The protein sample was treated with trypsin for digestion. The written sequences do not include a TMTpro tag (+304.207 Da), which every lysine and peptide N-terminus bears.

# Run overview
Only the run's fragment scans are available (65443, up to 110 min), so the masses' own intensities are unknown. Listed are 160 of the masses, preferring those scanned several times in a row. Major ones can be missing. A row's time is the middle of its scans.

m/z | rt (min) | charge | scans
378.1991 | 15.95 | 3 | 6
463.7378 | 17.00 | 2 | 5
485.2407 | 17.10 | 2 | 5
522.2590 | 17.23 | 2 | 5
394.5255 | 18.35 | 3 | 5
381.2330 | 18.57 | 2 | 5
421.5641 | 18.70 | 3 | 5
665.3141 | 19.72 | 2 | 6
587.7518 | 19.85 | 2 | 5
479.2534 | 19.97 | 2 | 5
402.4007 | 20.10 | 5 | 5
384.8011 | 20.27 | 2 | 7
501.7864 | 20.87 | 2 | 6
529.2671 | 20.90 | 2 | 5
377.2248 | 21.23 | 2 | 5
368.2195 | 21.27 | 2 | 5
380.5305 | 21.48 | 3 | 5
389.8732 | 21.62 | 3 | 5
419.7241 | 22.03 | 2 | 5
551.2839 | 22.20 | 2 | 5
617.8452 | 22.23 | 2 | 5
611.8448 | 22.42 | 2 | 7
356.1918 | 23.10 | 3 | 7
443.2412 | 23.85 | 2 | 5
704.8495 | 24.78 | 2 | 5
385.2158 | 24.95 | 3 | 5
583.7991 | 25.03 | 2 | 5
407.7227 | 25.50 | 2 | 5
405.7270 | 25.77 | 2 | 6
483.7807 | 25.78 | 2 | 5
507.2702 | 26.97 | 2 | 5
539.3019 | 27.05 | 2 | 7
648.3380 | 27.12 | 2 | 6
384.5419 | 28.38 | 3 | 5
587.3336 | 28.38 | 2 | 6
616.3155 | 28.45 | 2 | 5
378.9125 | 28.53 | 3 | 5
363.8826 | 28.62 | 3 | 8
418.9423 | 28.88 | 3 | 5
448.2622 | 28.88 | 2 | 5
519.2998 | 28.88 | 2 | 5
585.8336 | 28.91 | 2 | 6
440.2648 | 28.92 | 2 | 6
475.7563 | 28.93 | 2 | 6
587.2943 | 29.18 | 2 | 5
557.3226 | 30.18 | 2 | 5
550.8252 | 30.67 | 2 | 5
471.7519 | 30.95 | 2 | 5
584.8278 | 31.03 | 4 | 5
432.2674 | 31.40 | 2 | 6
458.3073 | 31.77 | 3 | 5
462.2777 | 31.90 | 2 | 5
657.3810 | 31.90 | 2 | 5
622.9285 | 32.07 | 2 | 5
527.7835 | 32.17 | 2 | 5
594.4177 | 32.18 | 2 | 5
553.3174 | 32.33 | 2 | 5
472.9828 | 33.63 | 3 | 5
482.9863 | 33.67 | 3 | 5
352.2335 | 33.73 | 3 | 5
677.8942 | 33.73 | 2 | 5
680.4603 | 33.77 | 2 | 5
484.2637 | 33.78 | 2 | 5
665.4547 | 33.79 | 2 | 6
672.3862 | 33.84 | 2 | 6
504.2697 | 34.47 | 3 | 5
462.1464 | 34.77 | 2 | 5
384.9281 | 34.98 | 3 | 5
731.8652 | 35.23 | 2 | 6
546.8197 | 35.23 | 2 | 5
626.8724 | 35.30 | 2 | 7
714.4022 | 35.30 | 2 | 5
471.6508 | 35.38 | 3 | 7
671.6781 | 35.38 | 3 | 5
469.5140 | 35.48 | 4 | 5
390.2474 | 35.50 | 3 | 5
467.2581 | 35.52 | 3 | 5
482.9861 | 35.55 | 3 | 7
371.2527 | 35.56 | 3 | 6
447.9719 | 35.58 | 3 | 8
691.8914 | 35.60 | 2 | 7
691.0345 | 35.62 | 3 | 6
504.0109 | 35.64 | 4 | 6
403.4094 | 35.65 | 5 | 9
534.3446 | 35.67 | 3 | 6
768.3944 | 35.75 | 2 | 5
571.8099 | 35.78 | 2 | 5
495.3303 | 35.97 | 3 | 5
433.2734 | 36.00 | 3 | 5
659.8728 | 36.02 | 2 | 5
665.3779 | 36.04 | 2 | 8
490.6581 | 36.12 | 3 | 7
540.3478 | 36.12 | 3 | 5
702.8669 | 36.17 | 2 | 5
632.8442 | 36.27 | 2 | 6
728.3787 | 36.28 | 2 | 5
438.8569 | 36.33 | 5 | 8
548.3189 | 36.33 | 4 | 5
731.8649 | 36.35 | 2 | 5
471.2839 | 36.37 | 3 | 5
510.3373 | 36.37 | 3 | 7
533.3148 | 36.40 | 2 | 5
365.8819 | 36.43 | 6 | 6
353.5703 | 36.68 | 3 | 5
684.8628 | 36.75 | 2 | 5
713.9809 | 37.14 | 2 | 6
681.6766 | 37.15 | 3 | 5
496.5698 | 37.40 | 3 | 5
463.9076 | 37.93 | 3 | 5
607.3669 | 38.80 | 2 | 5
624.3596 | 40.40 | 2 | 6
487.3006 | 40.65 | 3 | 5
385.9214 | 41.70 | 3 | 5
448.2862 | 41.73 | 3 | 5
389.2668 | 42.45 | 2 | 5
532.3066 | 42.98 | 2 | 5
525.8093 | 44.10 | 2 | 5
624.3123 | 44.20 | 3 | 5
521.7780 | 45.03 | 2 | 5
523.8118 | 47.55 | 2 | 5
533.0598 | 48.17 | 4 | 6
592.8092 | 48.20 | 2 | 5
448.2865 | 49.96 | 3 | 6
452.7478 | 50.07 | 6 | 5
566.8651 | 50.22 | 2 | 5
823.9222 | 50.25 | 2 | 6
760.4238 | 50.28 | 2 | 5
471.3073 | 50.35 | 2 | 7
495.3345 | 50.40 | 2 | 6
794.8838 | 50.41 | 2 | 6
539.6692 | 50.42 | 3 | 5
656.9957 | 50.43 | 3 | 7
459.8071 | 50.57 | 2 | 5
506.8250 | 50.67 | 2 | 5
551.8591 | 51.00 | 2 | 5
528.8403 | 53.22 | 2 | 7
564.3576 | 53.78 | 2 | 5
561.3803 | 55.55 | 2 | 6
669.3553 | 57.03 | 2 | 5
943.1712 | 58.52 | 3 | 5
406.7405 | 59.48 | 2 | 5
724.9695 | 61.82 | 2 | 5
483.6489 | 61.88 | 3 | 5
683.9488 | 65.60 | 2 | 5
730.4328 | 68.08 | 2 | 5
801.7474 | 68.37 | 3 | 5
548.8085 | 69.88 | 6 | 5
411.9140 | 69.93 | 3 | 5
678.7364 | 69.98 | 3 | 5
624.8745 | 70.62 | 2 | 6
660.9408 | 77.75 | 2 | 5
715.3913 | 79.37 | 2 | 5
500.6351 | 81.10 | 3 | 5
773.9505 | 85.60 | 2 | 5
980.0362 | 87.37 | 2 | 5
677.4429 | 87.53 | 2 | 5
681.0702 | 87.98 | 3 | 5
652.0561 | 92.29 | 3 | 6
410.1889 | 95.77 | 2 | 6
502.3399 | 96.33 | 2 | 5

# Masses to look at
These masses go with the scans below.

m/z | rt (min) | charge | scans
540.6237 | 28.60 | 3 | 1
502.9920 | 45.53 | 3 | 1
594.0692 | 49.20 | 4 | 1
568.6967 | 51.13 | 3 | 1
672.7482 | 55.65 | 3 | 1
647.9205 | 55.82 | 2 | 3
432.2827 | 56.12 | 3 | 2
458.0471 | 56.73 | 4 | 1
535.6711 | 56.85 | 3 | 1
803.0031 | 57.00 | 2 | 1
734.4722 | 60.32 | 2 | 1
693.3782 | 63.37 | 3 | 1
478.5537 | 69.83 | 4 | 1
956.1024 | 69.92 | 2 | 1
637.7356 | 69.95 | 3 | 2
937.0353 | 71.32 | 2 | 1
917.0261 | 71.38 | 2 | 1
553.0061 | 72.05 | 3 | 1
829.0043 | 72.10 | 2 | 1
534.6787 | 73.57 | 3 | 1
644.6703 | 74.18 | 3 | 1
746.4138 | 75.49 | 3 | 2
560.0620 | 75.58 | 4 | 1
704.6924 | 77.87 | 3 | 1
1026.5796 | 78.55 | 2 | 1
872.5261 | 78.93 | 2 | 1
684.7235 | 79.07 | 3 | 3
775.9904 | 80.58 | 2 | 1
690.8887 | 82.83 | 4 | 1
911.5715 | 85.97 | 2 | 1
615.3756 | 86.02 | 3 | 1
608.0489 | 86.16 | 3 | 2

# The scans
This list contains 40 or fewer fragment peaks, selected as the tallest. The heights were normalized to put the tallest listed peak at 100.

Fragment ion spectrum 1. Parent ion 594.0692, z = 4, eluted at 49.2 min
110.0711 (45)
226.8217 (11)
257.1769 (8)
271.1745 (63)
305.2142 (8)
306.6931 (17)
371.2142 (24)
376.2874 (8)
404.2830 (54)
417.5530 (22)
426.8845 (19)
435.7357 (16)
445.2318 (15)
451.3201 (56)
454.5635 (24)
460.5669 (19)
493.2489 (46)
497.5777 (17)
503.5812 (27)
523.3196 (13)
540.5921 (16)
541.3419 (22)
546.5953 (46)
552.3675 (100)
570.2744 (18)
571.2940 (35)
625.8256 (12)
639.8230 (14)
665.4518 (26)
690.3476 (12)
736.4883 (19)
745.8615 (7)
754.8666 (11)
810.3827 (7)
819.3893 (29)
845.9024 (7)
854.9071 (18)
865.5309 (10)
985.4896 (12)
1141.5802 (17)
First choice: VHAEEDVGHTEEALTK
Probability correct: 99%
Explained peaks: H immonium (110.0711), b2++ (271.1745), whole tag (305.2142), b3++ (306.6931), b4++ (371.2142), a1 (376.2874), b1 (404.2830), b9+++ (426.8845), b5++ (435.7357), y1 (451.3201), b10+++ (460.5669), b6++ (493.2489), b11+++ (503.5812), b2 (541.3419), b12+++ (546.5953), y2 (552.3675), b13+++ (570.2744), b8++ (571.2940), b9++ (639.8230), y3 (665.4518), b10++ (690.3476), y4 (736.4883), b11-H2O++ (745.8615), b11++ (754.8666), b12-H2O++ (810.3827), b12++ (819.3893), b13-H2O++ (845.9024), b13++ (854.9071), y5 (865.5309), b6 (985.4896), b8 (1141.5802)

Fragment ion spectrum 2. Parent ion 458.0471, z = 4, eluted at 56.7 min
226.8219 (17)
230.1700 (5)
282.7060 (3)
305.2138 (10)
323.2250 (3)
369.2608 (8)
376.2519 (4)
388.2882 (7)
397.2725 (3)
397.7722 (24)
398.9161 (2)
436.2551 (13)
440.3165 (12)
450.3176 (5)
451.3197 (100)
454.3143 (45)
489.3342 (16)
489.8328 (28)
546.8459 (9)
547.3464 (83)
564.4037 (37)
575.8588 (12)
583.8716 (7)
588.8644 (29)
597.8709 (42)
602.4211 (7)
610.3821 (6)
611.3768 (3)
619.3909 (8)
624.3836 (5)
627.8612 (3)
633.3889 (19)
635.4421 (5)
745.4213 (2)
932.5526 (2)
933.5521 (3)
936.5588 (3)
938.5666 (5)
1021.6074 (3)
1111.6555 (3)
First choice: KGLADTALK
Probability correct: 99%
Explained peaks: y2++ (282.7060), whole tag (305.2138), b1++ (369.2608), b2++ (397.7722), y1 (451.3197), b3++ (454.3143), b4++ (489.8328), b5++ (547.3464), y2 (564.4037), b6-H2O++ (588.8644), b6++ (597.8709), b7-H2O++ (624.3836), b7++ (633.3889), y3 (635.4421)

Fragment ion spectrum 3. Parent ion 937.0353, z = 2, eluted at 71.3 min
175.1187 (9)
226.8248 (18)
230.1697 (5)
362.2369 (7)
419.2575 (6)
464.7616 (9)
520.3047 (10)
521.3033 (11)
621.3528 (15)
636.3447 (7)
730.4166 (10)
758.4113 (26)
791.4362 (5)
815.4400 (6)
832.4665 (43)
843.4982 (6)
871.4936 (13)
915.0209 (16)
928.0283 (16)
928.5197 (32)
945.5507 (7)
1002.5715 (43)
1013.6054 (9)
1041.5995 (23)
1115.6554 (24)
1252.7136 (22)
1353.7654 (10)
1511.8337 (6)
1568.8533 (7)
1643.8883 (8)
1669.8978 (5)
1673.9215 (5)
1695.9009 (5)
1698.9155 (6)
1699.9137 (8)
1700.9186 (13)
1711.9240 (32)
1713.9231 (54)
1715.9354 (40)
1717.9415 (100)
First choice: GGTTHLGLPVFNTVR
Probability correct: 99%
Explained peaks: y1 (175.1187), b1 (362.2369), b2 (419.2575), b7++ (464.7616), b3 (520.3047), b8++ (521.3033), b4 (621.3528), y5 (636.3447), a5 (730.4166), b5 (758.4113), b13-H2O++ (791.4362), y7-NH3 (815.4400), y7 (832.4665), a6 (843.4982), b6 (871.4936), p-H2O++ (928.0283), b7 (928.5197), y8 (945.5507), y9 (1002.5715), a8 (1013.6054), b8 (1041.5995), y10 (1115.6554), y11 (1252.7136), y12 (1353.7654), y14 (1511.8337)

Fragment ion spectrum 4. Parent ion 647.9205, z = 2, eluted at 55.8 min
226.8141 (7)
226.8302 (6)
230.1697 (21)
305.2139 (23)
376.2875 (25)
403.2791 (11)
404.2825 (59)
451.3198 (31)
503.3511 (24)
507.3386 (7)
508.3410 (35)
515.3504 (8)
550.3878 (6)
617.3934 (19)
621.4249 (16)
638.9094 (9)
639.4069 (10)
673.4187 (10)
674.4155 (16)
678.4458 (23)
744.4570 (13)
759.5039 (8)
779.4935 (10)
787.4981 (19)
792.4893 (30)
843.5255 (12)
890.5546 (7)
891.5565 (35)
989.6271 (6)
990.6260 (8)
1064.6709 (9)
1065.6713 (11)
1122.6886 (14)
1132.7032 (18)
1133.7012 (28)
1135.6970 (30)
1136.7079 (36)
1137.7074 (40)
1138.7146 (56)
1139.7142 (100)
First choice: VVNGLGK
Probability correct: 99%
Explained peaks: whole tag (305.2139), a1 (376.2875), b1 (404.2825), y1 (451.3198), b2 (503.3511), y2 (508.3410), b3 (617.3934), y3 (621.4249), p-H2O++ (638.9094), p-NH3++ (639.4069), b4 (674.4155), y4 (678.4458), a5 (759.5039), b5 (787.4981), y5 (792.4893), y6 (891.5565)

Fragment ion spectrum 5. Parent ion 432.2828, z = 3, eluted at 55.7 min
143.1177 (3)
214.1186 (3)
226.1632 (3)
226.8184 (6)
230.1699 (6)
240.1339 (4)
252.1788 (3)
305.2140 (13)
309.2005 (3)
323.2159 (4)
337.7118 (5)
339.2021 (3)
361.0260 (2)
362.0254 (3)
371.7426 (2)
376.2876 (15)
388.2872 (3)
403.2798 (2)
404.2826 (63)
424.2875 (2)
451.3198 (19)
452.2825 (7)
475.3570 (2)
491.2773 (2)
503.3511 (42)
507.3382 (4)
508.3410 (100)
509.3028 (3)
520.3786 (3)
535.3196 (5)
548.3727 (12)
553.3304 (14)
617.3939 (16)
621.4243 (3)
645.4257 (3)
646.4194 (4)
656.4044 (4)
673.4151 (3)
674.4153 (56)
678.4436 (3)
Same neutral mass as scan 4, in a different charge state and at about the same time. The peaks in common include that scan's b1, b2, b3, b4, y1, y2, y3 and y4.
First choice: VVNGLGK
Probability correct: 99%
Explained peaks: int(VN) (214.1186), y1++ (226.1632), y4+++ (226.8184), whole tag (305.2140), a1 (376.2876), b1 (404.2826), y1 (451.3198), a2 (475.3570), b2 (503.3511), y2 (508.3410), b3 (617.3939), y3 (621.4243), a4 (646.4194), b4-H2O (656.4044), b4 (674.4153), y4 (678.4436)

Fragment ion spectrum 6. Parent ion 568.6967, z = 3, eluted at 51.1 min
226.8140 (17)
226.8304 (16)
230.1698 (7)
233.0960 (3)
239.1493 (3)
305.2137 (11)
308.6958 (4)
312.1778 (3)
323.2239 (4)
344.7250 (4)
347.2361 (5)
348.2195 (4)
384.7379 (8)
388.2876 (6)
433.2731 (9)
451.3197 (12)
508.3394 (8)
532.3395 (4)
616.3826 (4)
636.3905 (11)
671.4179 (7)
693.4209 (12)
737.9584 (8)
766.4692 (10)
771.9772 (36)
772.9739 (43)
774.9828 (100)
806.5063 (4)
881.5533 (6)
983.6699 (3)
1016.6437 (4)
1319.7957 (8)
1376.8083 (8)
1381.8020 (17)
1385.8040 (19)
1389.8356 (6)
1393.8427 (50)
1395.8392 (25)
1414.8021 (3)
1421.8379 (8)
First choice: QVRPLIGQGK
Probability correct: 99%
Explained peaks: whole tag (305.2137), b3++ (344.7250), b4-NH3++ (384.7379), b1 (433.2731), y1 (451.3197), y2 (508.3394), b2 (532.3395), b3-NH3 (671.4179), y4 (693.4209), y5 (806.5063), b5-NH3 (881.5533), y7 (1016.6437)

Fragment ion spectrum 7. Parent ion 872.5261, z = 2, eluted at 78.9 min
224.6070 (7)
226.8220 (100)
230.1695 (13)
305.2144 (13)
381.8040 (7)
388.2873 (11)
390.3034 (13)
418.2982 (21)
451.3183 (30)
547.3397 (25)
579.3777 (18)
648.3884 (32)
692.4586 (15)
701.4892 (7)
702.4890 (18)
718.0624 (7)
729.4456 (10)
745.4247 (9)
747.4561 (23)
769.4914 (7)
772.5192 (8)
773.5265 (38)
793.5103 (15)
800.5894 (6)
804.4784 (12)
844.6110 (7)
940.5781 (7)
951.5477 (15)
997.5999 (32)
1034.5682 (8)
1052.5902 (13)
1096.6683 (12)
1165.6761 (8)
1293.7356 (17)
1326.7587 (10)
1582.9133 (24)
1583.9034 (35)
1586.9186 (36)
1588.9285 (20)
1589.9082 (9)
First choice: LETVGFTLQK
Probability correct: 99%
Explained peaks: whole tag (305.2144), a1 (390.3034), b1 (418.2982), y1 (451.3183), b2 (547.3397), y2 (579.3777), b3 (648.3884), y3 (692.4586), b4-H2O (729.4456), b4 (747.4561), y4 (793.5103), b5 (804.4784), y5 (940.5781), b6 (951.5477), y6 (997.5999), b7 (1052.5902), y7 (1096.6683), b8 (1165.6761), b9 (1293.7356), y9 (1326.7587)

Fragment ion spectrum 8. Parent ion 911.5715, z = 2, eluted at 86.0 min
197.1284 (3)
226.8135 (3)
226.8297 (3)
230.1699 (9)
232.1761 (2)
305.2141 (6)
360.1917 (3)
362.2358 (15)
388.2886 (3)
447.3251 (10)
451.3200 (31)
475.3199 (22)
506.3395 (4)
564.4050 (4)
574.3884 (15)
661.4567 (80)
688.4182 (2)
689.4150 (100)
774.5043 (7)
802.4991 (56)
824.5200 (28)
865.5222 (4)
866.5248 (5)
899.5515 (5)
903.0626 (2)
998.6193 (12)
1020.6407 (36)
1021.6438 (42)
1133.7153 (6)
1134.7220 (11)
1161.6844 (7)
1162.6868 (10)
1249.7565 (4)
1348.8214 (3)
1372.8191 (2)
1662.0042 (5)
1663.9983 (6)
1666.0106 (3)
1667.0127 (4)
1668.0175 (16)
First choice: GIVDIPVYPLK
Probability correct: 99%
Explained peaks: int(PV) (197.1284), whole tag (305.2141), int(PVY) (360.1917), b1 (362.2358), a2 (447.3251), y1 (451.3200), b2 (475.3199), y2 (564.4050), b3 (574.3884), y3 (661.4567), b4 (689.4150), a5 (774.5043), b5 (802.4991), y4 (824.5200), b6 (899.5515), p-NH3++ (903.0626), b7 (998.6193), y6 (1020.6407), y6 13C (1021.6438), y7 (1133.7153), b8 (1161.6844), b8 13C (1162.6868)

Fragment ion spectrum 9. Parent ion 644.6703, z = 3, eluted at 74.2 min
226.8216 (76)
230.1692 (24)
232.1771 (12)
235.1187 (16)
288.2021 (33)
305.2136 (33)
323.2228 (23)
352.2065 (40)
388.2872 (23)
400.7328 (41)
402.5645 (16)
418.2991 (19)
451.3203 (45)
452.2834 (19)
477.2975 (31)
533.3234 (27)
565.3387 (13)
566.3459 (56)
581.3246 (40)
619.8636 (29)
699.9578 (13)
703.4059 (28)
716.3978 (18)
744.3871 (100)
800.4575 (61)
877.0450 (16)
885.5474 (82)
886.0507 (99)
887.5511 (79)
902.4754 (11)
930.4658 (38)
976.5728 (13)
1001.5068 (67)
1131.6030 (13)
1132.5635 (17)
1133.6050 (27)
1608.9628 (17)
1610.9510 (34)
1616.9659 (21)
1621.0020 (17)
First choice: FEYWAMPHKD
Probability correct: 99%
Explained peaks: whole tag (305.2136), y3++ (352.2065), y4++ (400.7328), b1 (452.2834), y2 (566.3459), b2 (581.3246), y3 (703.4059), a3 (716.3978), b3 (744.3871), y4 (800.4575), a4 (902.4754), b4 (930.4658), b5 (1001.5068)

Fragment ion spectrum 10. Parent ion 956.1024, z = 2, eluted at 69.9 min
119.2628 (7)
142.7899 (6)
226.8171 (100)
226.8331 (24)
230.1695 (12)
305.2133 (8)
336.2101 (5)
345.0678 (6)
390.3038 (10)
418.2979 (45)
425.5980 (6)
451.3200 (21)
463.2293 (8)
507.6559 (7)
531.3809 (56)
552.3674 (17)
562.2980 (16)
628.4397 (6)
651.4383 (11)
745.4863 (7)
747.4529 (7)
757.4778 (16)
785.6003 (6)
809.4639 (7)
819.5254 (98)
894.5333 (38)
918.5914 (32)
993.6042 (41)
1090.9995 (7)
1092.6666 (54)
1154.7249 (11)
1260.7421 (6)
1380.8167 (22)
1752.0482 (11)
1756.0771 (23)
First choice: ILPEHVVPAVTK
Probability correct: 99%
Explained peaks: whole tag (305.2133), a1 (390.3038), b1 (418.2979), y1 (451.3200), int(PEHV) (463.2293), b2 (531.3809), y2 (552.3674), int(PEHVV) (562.2980), b3 (628.4397), y3 (651.4383), y11++ (747.4529), b4 (757.4778), y5 (819.5254), b5 (894.5333), y6 (918.5914), b6 (993.6042), b7 (1092.6666), y8 (1154.7249), y10 (1380.8167)

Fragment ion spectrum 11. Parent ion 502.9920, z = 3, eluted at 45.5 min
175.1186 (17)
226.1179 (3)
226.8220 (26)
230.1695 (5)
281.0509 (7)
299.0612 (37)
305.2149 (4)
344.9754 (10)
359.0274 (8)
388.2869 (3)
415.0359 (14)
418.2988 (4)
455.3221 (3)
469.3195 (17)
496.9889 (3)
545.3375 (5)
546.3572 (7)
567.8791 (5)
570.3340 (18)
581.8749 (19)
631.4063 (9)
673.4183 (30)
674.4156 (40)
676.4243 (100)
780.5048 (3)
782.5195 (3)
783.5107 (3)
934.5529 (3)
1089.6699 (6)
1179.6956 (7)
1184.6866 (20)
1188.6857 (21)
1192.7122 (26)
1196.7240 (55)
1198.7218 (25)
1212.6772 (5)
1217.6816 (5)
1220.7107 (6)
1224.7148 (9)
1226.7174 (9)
First choice: LSKPGAVAR
Probability correct: 99%
Explained peaks: y1 (175.1186), whole tag (305.2149), b1 (418.2988), b3++ (469.3195), p-H2O+++ (496.9889), y8++ (545.3375), b5++ (546.3572), y6 (570.3340), b6++ (581.8749), b7++ (631.4063), y8 (1089.6699)

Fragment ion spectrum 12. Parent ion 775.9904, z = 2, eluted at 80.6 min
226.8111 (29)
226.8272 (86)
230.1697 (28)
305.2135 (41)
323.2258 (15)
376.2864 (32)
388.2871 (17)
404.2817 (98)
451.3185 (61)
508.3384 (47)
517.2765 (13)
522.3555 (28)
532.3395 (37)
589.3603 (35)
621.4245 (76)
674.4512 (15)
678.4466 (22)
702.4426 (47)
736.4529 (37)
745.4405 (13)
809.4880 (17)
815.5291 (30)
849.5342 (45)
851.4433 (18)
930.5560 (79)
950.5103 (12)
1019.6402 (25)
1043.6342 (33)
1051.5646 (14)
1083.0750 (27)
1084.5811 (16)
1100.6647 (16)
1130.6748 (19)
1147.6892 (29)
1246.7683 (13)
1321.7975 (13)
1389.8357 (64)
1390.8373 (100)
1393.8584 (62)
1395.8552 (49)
First choice: VQGILDLGK
Probability correct: 99%
Explained peaks: whole tag (305.2135), a1 (376.2864), b1 (404.2817), y1 (451.3185), y2 (508.3384), b2 (532.3395), b3 (589.3603), y3 (621.4245), a4 (674.4512), b4 (702.4426), y4 (736.4529), b5 (815.5291), y5 (849.5342), b6 (930.5560), y7 (1019.6402), b7 (1043.6342), b8 (1100.6647), y8-NH3 (1130.6748), y8 (1147.6892)

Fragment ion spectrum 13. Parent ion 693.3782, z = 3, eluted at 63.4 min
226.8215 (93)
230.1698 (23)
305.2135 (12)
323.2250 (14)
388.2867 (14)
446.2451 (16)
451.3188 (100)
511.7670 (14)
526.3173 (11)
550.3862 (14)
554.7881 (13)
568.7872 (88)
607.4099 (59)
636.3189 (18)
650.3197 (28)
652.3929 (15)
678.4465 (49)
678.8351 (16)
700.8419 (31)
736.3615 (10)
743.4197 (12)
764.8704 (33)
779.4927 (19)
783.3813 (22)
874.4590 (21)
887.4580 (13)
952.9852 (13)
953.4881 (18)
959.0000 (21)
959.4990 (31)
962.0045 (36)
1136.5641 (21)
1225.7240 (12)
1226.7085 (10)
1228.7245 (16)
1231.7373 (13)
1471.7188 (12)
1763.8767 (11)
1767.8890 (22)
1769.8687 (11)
First choice: RMPAMMNYTAGVK
Probability correct: 99%
Explained peaks: whole tag (305.2135), b5++ (446.2451), y1 (451.3188), b6++ (511.7670), y2 (550.3862), b7++ (568.7872), y3 (607.4099), b8++ (650.3197), y4 (678.4465), b9++ (700.8419), b10++ (736.3615), b4-NH3 (743.4197), b11++ (764.8704), y5 (779.4927), b5-NH3 (874.4590), b7 (1136.5641), b10 (1471.7188)

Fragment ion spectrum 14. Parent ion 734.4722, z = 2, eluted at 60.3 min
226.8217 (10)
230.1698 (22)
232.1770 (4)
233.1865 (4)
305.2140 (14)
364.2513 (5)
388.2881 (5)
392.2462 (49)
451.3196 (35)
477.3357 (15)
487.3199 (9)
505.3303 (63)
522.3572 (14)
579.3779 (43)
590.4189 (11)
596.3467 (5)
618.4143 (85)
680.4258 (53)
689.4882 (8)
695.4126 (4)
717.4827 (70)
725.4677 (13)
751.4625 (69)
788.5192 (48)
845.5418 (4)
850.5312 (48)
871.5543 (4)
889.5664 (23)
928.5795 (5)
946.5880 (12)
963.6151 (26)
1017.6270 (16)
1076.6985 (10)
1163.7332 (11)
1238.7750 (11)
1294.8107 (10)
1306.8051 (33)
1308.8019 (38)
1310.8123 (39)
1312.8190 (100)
First choice: SIIVATGAK
Probability correct: 99%
Explained peaks: whole tag (305.2140), a1 (364.2513), b1 (392.2462), y1 (451.3196), a2 (477.3357), b2-H2O (487.3199), b2 (505.3303), y2 (522.3572), y3 (579.3779), a3 (590.4189), b3 (618.4143), y4 (680.4258), a4 (689.4882), b4 (717.4827), p-H2O++ (725.4677), y5 (751.4625), b5 (788.5192), y6 (850.5312), b6-H2O (871.5543), b6 (889.5664), b7-H2O (928.5795), b7 (946.5880), y7 (963.6151), b8 (1017.6270), y8 (1076.6985)

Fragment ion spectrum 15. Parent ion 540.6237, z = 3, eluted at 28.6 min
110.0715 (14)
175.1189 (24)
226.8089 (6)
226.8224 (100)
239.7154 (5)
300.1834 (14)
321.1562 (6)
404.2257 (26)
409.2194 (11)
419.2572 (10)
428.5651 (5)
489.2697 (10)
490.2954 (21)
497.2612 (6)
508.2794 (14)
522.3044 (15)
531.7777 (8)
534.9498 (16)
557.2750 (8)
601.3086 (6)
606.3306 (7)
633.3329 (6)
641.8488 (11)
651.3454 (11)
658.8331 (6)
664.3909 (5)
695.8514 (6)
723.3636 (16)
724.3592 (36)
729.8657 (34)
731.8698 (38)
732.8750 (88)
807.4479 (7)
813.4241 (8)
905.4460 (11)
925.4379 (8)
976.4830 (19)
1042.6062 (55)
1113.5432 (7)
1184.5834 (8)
First choice: NAHADREIAYR
Probability correct: 99%
Explained peaks: H immonium (110.0715), y1 (175.1189), y2-NH3 (321.1562), y6++ (404.2257), y3 (409.2194), b1 (419.2572), b2 (490.2954), y8++ (497.2612), y4 (522.3044), p-NH3+++ (534.9498), y9-NH3++ (557.2750), y10++ (601.3086), b8++ (606.3306), y5-H2O (633.3329), b9++ (641.8488), y5 (651.3454), y6 (807.4479), b5 (813.4241), y7-NH3 (905.4460), y8-NH3 (976.4830), y9-NH3 (1113.5432), y10-NH3 (1184.5834)

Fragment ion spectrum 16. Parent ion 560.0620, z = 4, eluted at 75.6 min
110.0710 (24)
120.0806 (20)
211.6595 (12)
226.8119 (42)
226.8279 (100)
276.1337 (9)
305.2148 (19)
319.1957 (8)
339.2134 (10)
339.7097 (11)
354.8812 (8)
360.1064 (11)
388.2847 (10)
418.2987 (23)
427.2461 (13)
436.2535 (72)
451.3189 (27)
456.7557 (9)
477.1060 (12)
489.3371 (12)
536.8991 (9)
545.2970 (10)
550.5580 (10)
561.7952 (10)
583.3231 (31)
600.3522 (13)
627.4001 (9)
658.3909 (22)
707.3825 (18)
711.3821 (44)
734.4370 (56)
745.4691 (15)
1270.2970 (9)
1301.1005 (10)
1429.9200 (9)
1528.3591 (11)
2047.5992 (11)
First choice: MFQLSVQDIHPGEK
Probability correct: 99%
Explained peaks: H immonium (110.0710), F immonium (120.0806), int(FQ) (276.1337), whole tag (305.2148), y3++ (319.1957), y5-H2O++ (427.2461), b1 (436.2535), y1 (451.3189), b2 (583.3231), y10++ (707.3825), b3 (711.3821), y4 (734.4370)

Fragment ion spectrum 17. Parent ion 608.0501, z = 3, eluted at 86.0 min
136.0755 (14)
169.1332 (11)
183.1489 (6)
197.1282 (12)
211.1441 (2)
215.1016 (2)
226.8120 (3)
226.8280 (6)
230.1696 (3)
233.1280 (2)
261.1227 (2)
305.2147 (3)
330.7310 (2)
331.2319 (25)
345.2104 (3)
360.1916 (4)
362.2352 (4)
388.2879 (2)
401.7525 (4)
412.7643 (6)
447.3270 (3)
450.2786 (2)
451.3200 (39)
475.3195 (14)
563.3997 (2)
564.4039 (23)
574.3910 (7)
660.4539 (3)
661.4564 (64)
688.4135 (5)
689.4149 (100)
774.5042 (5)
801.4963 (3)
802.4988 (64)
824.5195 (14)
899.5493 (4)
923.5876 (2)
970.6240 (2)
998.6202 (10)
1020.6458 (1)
Same neutral mass as scan 8, at another charge and at about the same time. The peaks in common include that scan's b5, b6, b7, y1, y2, y3, y4 and y6.
First choice: GIVDIPVYPLK
Probability correct: 99%
Explained peaks: Y immonium (136.0755), int(PV-CO) (169.1332), int(IP-CO) (183.1489), int(PV) (197.1282), int(IP) (211.1441), int(VD) (215.1016), int(YP-CO) (233.1280), int(YP) (261.1227), whole tag (305.2147), y3++ (331.2319), int(PVY) (360.1916), b1 (362.2352), y4++ (412.7643), a2 (447.3270), y1 (451.3200), b2 (475.3195), y2 (564.4039), b3 (574.3910), y3 (661.4564), b4 (689.4149), a5 (774.5042), b5 (802.4988), y4 (824.5195), b6 (899.5493), y5 (923.5876), a7 (970.6240), b7 (998.6202), y6 (1020.6458)

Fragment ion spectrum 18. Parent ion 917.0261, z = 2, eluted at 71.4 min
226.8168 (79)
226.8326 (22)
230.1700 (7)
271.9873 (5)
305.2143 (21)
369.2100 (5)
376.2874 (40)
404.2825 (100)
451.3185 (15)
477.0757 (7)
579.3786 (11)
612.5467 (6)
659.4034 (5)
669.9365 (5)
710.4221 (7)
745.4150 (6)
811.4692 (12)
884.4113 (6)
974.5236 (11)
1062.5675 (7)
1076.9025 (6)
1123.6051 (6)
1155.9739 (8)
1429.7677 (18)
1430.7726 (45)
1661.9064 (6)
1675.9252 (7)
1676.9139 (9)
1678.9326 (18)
First choice: VPSALSYTMQK
Probability correct: 99%
Explained peaks: whole tag (305.2143), int(PSAL) (369.2100), a1 (376.2874), b1 (404.2825), y1 (451.3185), y2 (579.3786), b4 (659.4034), y3 (710.4221), y4 (811.4692), y5 (974.5236), y10 (1429.7677)

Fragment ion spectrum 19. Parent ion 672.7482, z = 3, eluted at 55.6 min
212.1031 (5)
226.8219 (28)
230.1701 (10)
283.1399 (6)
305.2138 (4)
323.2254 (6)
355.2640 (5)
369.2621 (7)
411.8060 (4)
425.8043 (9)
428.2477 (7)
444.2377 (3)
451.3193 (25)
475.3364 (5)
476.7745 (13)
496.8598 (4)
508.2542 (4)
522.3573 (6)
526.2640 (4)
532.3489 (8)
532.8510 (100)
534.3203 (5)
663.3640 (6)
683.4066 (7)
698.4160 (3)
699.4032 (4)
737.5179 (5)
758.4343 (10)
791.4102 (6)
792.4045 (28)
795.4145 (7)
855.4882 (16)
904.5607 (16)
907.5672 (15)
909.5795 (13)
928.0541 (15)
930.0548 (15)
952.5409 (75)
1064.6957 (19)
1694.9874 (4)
First choice: KIVDPPGSYK
Probability correct: 99%
Explained peaks: whole tag (305.2138), b1++ (369.2621), b2++ (425.8043), y5++ (428.2477), y1 (451.3193), b3++ (475.3364), y6++ (476.7745), b4++ (532.8510), y3-H2O (683.4066), b1 (737.5179), y4 (758.4343), y5 (855.4882), y6 (952.5409), b4 (1064.6957)

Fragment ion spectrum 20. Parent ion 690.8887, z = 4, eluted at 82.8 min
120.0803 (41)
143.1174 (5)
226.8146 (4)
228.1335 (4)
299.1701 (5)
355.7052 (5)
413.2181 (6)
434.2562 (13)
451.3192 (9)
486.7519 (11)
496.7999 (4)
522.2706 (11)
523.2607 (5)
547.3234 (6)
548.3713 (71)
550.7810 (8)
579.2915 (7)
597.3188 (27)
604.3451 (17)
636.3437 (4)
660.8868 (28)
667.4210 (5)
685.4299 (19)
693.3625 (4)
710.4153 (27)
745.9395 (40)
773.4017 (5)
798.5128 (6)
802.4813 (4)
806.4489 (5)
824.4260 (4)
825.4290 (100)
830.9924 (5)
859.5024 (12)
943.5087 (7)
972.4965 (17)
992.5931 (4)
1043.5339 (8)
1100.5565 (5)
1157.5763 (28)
First choice: EYLDFAGGIAVLNTGHLHPK
Probability correct: 99%
Explained peaks: F immonium (120.0803), int(LN) (228.1335), int(AGGI) (299.1701), b1 (434.2562), y1 (451.3192), y6++ (496.7999), y7++ (547.3234), y2 (548.3713), b2 (597.3188), y8++ (604.3451), y9++ (660.8868), y3-H2O (667.4210), y3 (685.4299), y11++ (745.9395), y4 (798.5128), y12++ (802.4813), b4 (825.4290), y13++ (830.9924), y14++ (859.5024), b5 (972.4965), y6 (992.5931), b6 (1043.5339), b7 (1100.5565), b8 (1157.5763)

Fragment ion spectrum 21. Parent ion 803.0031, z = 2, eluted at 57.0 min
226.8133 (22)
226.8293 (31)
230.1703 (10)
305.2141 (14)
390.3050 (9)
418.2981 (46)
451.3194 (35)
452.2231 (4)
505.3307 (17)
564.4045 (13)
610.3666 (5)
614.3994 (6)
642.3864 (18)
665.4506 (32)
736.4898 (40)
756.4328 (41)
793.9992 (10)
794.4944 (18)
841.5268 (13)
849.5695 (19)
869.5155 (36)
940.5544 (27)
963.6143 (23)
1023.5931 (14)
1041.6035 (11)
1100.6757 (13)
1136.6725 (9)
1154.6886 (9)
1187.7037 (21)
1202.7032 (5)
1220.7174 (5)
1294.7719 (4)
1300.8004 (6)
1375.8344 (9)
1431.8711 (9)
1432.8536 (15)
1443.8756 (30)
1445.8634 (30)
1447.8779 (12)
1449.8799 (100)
First choice: LSHNIATLK
Probability correct: 99%
Explained peaks: whole tag (305.2141), a1 (390.3050), b1 (418.2981), y1 (451.3194), int(SHNI) (452.2231), b2 (505.3307), y2 (564.4045), a3 (614.3994), b3 (642.3864), y3 (665.4506), y4 (736.4898), b4 (756.4328), p-H2O++ (793.9992), p-NH3++ (794.4944), a5 (841.5268), y5 (849.5695), b5 (869.5155), b6 (940.5544), y6 (963.6143), b7-H2O (1023.5931), b7 (1041.6035), y7 (1100.6757), b8-H2O (1136.6725), b8 (1154.6886), y8 (1187.7037)

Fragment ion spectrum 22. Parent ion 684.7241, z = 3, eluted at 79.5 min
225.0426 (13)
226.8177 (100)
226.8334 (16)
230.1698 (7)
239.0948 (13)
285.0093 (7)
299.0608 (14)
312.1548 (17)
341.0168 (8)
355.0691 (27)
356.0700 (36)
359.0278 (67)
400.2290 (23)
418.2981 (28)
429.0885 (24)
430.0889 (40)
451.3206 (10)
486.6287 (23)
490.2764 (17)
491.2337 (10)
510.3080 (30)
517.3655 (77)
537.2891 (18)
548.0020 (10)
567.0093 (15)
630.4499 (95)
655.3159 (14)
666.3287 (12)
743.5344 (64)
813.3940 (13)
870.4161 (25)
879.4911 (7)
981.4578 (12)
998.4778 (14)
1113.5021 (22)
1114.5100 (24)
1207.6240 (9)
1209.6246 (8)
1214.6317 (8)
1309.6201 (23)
First choice: LVILPVDQGFEHGPAR
Probability correct: 99%
Explained peaks: int(PVD) (312.1548), y4 (400.2290), b1 (418.2981), y9-NH3++ (491.2337), b2 (517.3655), y5 (537.2891), b3 (630.4499), y12++ (655.3159), y6 (666.3287), b4 (743.5344), y7 (813.3940), y8 (870.4161), y9-NH3 (981.4578), y9 (998.4778), y10 (1113.5021), y10 13C (1114.5100), y12 (1309.6201)

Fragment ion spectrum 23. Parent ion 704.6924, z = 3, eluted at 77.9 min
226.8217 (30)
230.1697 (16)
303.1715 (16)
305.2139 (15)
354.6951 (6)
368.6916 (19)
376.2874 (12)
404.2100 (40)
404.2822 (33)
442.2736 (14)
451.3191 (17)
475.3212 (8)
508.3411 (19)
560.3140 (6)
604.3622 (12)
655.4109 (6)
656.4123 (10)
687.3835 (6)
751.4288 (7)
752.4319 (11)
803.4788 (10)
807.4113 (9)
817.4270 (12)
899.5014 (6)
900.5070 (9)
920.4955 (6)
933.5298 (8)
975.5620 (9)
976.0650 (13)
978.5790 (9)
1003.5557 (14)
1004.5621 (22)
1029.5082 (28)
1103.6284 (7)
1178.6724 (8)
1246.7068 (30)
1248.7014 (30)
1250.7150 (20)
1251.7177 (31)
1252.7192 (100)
First choice: HYMALYPDAWLSGQR
Probability correct: 99%
Explained peaks: whole tag (305.2139), b3++ (368.6916), b4++ (404.2100), b1 (442.2736), y5 (560.3140), b4 (807.4113), y7 (817.4270), b5 (920.4955), y9 (1029.5082)

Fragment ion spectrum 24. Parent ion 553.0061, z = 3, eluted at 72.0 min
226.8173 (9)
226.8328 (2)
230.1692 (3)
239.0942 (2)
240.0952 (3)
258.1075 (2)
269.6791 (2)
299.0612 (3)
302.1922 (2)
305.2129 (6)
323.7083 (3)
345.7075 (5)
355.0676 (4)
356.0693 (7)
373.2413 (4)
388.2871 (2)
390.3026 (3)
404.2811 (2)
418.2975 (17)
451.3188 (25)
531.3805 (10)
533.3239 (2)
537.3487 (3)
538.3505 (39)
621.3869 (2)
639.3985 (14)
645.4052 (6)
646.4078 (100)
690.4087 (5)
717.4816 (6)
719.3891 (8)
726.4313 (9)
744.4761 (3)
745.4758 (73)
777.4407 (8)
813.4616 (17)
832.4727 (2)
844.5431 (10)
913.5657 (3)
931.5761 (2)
First choice: IIDVVSSTSK
Probability correct: 99%
Explained peaks: y2++ (269.6791), whole tag (305.2129), a1 (390.3026), b1 (418.2975), y1 (451.3188), b2 (531.3805), y2 (538.3505), y3-H2O (621.3869), y3 (639.3985), b3 (646.4078), a4 (717.4816), y4 (726.4313), b4 (745.4758), y5 (813.4616), b5 (844.5431), b6-H2O (913.5657), b6 (931.5761)

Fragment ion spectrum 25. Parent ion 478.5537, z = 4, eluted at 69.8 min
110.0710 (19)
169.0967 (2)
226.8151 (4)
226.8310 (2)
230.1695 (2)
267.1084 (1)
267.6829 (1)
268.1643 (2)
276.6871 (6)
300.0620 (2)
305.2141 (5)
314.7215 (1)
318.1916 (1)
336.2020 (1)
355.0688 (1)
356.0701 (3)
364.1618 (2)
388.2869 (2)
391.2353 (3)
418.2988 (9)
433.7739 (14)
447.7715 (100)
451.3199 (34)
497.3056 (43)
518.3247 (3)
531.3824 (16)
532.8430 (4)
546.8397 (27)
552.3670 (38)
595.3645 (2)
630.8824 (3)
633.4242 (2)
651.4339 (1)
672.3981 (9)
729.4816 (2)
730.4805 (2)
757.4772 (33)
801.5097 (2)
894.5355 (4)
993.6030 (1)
The same neutral mass as scan 10, in a different charge state and at about the same time. The peaks in common include that scan's b1, b2, b4, b5, b6, y1, y2 and y3.
First choice: ILPEHVVPAVTK
Probability correct: 99%
Explained peaks: H immonium (110.0710), int(PA) (169.0967), int(EH) (267.1084), y2-H2O++ (267.6829), int(VPA) (268.1643), y2++ (276.6871), whole tag (305.2141), int(HVV) (336.2020), int(PEH) (364.1618), b1 (418.2988), b5++ (447.7715), y1 (451.3199), b6++ (497.3056), b2 (531.3824), b7++ (546.8397), y2 (552.3670), b8++ (595.3645), b9++ (630.8824), y3-H2O (633.4242), y3 (651.4339), a4 (729.4816), b4 (757.4772), y5-H2O (801.5097), b5 (894.5355), b6 (993.6030)

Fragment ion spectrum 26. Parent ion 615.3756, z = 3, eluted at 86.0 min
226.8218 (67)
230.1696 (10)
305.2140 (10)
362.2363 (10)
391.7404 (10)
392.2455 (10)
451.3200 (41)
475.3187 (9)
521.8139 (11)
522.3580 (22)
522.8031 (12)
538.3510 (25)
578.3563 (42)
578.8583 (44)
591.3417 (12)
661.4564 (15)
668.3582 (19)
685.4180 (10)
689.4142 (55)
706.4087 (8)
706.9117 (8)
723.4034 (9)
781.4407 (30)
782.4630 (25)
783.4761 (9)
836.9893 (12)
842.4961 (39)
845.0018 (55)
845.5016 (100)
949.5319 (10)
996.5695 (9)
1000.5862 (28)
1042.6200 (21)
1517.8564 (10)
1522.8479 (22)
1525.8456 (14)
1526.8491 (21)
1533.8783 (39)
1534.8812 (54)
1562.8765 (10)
First choice: no reliable match

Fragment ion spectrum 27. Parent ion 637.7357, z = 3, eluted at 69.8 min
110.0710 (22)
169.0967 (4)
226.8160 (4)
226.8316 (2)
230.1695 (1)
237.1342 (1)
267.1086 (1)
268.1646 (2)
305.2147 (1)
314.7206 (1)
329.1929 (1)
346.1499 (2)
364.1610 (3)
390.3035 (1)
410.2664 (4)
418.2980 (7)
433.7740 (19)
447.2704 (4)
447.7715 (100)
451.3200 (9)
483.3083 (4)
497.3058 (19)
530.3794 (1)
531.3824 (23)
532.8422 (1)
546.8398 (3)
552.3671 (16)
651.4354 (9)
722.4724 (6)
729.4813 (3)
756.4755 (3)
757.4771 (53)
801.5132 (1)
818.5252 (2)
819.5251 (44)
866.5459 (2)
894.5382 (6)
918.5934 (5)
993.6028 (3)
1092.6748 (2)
Same neutral mass as scan 25, at another charge and at about the same time. Shared peaks include scan 25's b5, b5++, b6, b6++, b7++, y1, y2 and y3.
First choice: ILPEHVVPAVTK
Probability correct: 99%
Explained peaks: H immonium (110.0710), int(PA) (169.0967), int(HV) (237.1342), int(EH) (267.1086), int(VPA) (268.1646), whole tag (305.2147), int(PEH-H2O) (346.1499), int(PEH) (364.1610), a1 (390.3035), y5++ (410.2664), b1 (418.2980), b5++ (447.7715), y1 (451.3200), b6++ (497.3058), b2 (531.3824), b7++ (546.8398), y2 (552.3671), y3 (651.4354), y4 (722.4724), a4 (729.4813), b4 (757.4771), y5-H2O (801.5132), y5 (819.5251), a5 (866.5459), b5 (894.5382), y6 (918.5934), b6 (993.6028), b7 (1092.6748)

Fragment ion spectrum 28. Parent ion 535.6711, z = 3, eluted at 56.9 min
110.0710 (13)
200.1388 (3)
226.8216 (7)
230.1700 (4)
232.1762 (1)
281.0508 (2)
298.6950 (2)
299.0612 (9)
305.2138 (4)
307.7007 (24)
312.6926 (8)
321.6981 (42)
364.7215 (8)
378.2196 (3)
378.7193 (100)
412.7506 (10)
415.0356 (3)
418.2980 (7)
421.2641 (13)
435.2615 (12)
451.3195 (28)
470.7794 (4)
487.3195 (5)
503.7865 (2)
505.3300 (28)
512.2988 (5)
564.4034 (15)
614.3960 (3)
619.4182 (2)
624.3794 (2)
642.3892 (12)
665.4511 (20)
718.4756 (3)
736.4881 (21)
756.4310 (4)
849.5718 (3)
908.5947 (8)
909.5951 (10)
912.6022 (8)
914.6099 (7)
Same neutral mass as scan 21, in a different charge state and at about the same time. Recurring here: scan 21's b2, b3, b4, y1, y2, y3, y4 and y5.
First choice: LSHNIATLK
Probability correct: 99%
Explained peaks: H immonium (110.0710), whole tag (305.2138), b3-H2O++ (312.6926), b3++ (321.6981), b4++ (378.7193), b1 (418.2980), b5++ (435.2615), y1 (451.3195), b6++ (470.7794), b2-H2O (487.3195), b2 (505.3300), b7-H2O++ (512.2988), y2 (564.4034), a3 (614.3960), b3-H2O (624.3794), b3 (642.3892), y3 (665.4511), y4-H2O (718.4756), y4 (736.4881), b4 (756.4310), y5 (849.5718)

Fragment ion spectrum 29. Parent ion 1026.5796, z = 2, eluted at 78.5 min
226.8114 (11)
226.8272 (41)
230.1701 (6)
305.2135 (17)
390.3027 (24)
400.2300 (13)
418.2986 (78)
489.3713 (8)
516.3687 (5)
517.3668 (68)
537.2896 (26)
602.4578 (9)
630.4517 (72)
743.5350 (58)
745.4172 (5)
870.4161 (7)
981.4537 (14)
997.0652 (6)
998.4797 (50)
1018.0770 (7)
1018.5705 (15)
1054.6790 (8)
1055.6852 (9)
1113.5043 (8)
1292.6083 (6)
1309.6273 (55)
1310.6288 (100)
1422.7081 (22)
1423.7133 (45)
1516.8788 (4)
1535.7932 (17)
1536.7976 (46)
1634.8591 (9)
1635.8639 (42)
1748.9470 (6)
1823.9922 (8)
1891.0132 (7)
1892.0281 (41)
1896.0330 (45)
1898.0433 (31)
Same neutral mass as scan 22, in a different charge state. Shared peaks include that scan's b3, b4, y4, y5, y8, y9, y10 and y12.
First choice: LVILPVDQGFEHGPAR
Probability correct: 99%
Explained peaks: whole tag (305.2135), a1 (390.3027), y4 (400.2300), b1 (418.2986), a2 (489.3713), b2 (517.3668), y5 (537.2896), a3 (602.4578), b3 (630.4517), b4 (743.5350), y8 (870.4161), y9-NH3 (981.4537), y9 (998.4797), p-NH3++ (1018.0770), p-NH3++ 13C (1018.5705), b7 (1054.6790), b7 13C (1055.6852), y10 (1113.5043), y12-NH3 (1292.6083), y12 (1309.6273), y13 (1422.7081), y14 (1535.7932), y15 (1634.8591)

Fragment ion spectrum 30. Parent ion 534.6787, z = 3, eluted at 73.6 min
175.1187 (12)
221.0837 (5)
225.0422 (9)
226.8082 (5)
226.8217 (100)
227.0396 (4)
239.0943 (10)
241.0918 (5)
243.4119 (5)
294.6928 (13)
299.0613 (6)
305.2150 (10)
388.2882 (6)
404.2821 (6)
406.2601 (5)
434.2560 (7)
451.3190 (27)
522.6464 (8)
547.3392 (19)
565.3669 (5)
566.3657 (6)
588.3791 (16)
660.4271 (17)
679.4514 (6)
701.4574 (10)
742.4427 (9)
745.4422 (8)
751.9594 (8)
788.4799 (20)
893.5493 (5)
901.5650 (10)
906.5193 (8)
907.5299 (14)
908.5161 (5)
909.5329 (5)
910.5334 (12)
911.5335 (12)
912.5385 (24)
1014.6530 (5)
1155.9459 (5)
First choice: EIIQILHK
Probability correct: 99%
Explained peaks: y2++ (294.6928), whole tag (305.2150), a1 (406.2601), b1 (434.2560), y1 (451.3190), b2 (547.3392), y2 (588.3791), b3 (660.4271), y3 (701.4574), b4 (788.4799), b5 (901.5650), b6 (1014.6530)

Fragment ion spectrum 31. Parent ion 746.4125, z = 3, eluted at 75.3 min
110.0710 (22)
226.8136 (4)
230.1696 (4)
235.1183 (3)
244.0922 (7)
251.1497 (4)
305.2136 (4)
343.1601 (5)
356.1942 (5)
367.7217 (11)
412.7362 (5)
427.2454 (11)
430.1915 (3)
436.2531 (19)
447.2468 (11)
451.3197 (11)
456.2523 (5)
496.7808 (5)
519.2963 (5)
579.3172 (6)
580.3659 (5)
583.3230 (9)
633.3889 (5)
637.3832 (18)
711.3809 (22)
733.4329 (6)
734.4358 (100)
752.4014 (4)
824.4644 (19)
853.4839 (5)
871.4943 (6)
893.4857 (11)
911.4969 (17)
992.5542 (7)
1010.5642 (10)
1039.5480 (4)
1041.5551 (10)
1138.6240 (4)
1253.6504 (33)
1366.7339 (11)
The same neutral mass as scan 16, in a different charge state and at about the same time. Shared peaks include that scan's b1, b2, b3, y1 and y4.
First choice: MFQLSVQDIHPGEK
Probability correct: 99%
Explained peaks: H immonium (110.0710), int(HP) (235.1183), int(QD) (244.0922), int(IH) (251.1497), whole tag (305.2136), int(VQD) (343.1601), y4++ (367.7217), y5-H2O++ (427.2454), int(SVQD) (430.1915), b1 (436.2531), y1 (451.3197), y2 (580.3659), b2 (583.3230), y3 (637.3832), b3 (711.3809), y4 (734.4358), b10++ (752.4014), b4 (824.4644), y5-H2O (853.4839), y5 (871.4943), b5-H2O (893.4857), b5 (911.4969), b6-H2O (992.5542), b6 (1010.5642), b7 (1138.6240), b8 (1253.6504), b9 (1366.7339)

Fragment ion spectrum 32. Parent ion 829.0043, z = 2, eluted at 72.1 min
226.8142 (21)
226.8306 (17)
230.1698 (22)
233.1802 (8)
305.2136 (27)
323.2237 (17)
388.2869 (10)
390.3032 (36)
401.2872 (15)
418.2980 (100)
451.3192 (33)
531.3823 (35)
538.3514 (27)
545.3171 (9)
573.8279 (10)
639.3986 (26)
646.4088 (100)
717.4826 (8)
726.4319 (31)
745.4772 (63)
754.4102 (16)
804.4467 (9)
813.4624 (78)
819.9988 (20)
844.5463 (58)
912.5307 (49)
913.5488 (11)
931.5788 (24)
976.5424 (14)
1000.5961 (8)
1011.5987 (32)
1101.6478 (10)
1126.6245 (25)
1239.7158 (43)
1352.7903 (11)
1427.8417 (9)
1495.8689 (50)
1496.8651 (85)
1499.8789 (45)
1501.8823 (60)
The same neutral mass as scan 24, in a different charge state and at about the same time. The peaks in common include scan 24's b4, b5, b6, y1, y2, y3, y4 and y5.
First choice: IIDVVSSTSK
Probability correct: 99%
Explained peaks: whole tag (305.2136), a1 (390.3032), b1 (418.2980), y1 (451.3192), b2 (531.3823), y2 (538.3514), y3 (639.3986), b3 (646.4088), a4 (717.4826), y4 (726.4319), b4 (745.4772), y5 (813.4624), p-H2O++ (819.9988), b5 (844.5463), y6 (912.5307), b6 (931.5788), b7-H2O (1000.5961), y7 (1011.5987), b8-H2O (1101.6478), y8 (1126.6245), y9 (1239.7158)

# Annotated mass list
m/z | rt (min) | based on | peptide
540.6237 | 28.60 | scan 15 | NAHADREIAYR
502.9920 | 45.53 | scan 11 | LSKPGAVAR
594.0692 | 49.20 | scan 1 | VHAEEDVGHTEEALTK
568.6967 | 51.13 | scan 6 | QVRPLIGQGK
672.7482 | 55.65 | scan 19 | KIVDPPGSYK
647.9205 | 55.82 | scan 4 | VVNGLGK
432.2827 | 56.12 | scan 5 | VVNGLGK
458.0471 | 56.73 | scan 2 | KGLADTALK
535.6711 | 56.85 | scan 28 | LSHNIATLK
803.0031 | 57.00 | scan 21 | LSHNIATLK
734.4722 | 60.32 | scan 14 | SIIVATGAK
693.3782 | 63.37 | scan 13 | RMPAMMNYTAGVK
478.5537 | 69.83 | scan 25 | ILPEHVVPAVTK
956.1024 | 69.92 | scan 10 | ILPEHVVPAVTK
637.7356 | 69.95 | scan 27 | ILPEHVVPAVTK
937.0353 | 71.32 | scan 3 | GGTTHLGLPVFNTVR
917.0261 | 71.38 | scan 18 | VPSALSYTMQK
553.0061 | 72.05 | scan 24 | IIDVVSSTSK
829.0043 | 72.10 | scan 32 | IIDVVSSTSK
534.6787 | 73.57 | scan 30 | EIIQILHK
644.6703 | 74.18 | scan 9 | FEYWAMPHKD
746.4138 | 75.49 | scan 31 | MFQLSVQDIHPGEK
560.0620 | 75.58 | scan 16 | MFQLSVQDIHPGEK
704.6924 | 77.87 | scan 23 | HYMALYPDAWLSGQR
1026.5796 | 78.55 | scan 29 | LVILPVDQGFEHGPAR
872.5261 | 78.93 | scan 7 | LETVGFTLQK
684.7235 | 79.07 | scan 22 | LVILPVDQGFEHGPAR
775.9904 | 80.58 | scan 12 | VQGILDLGK
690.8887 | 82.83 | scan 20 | EYLDFAGGIAVLNTGHLHPK
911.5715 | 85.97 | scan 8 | GIVDIPVYPLK
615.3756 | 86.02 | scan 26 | unlabelled
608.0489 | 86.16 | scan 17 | GIVDIPVYPLK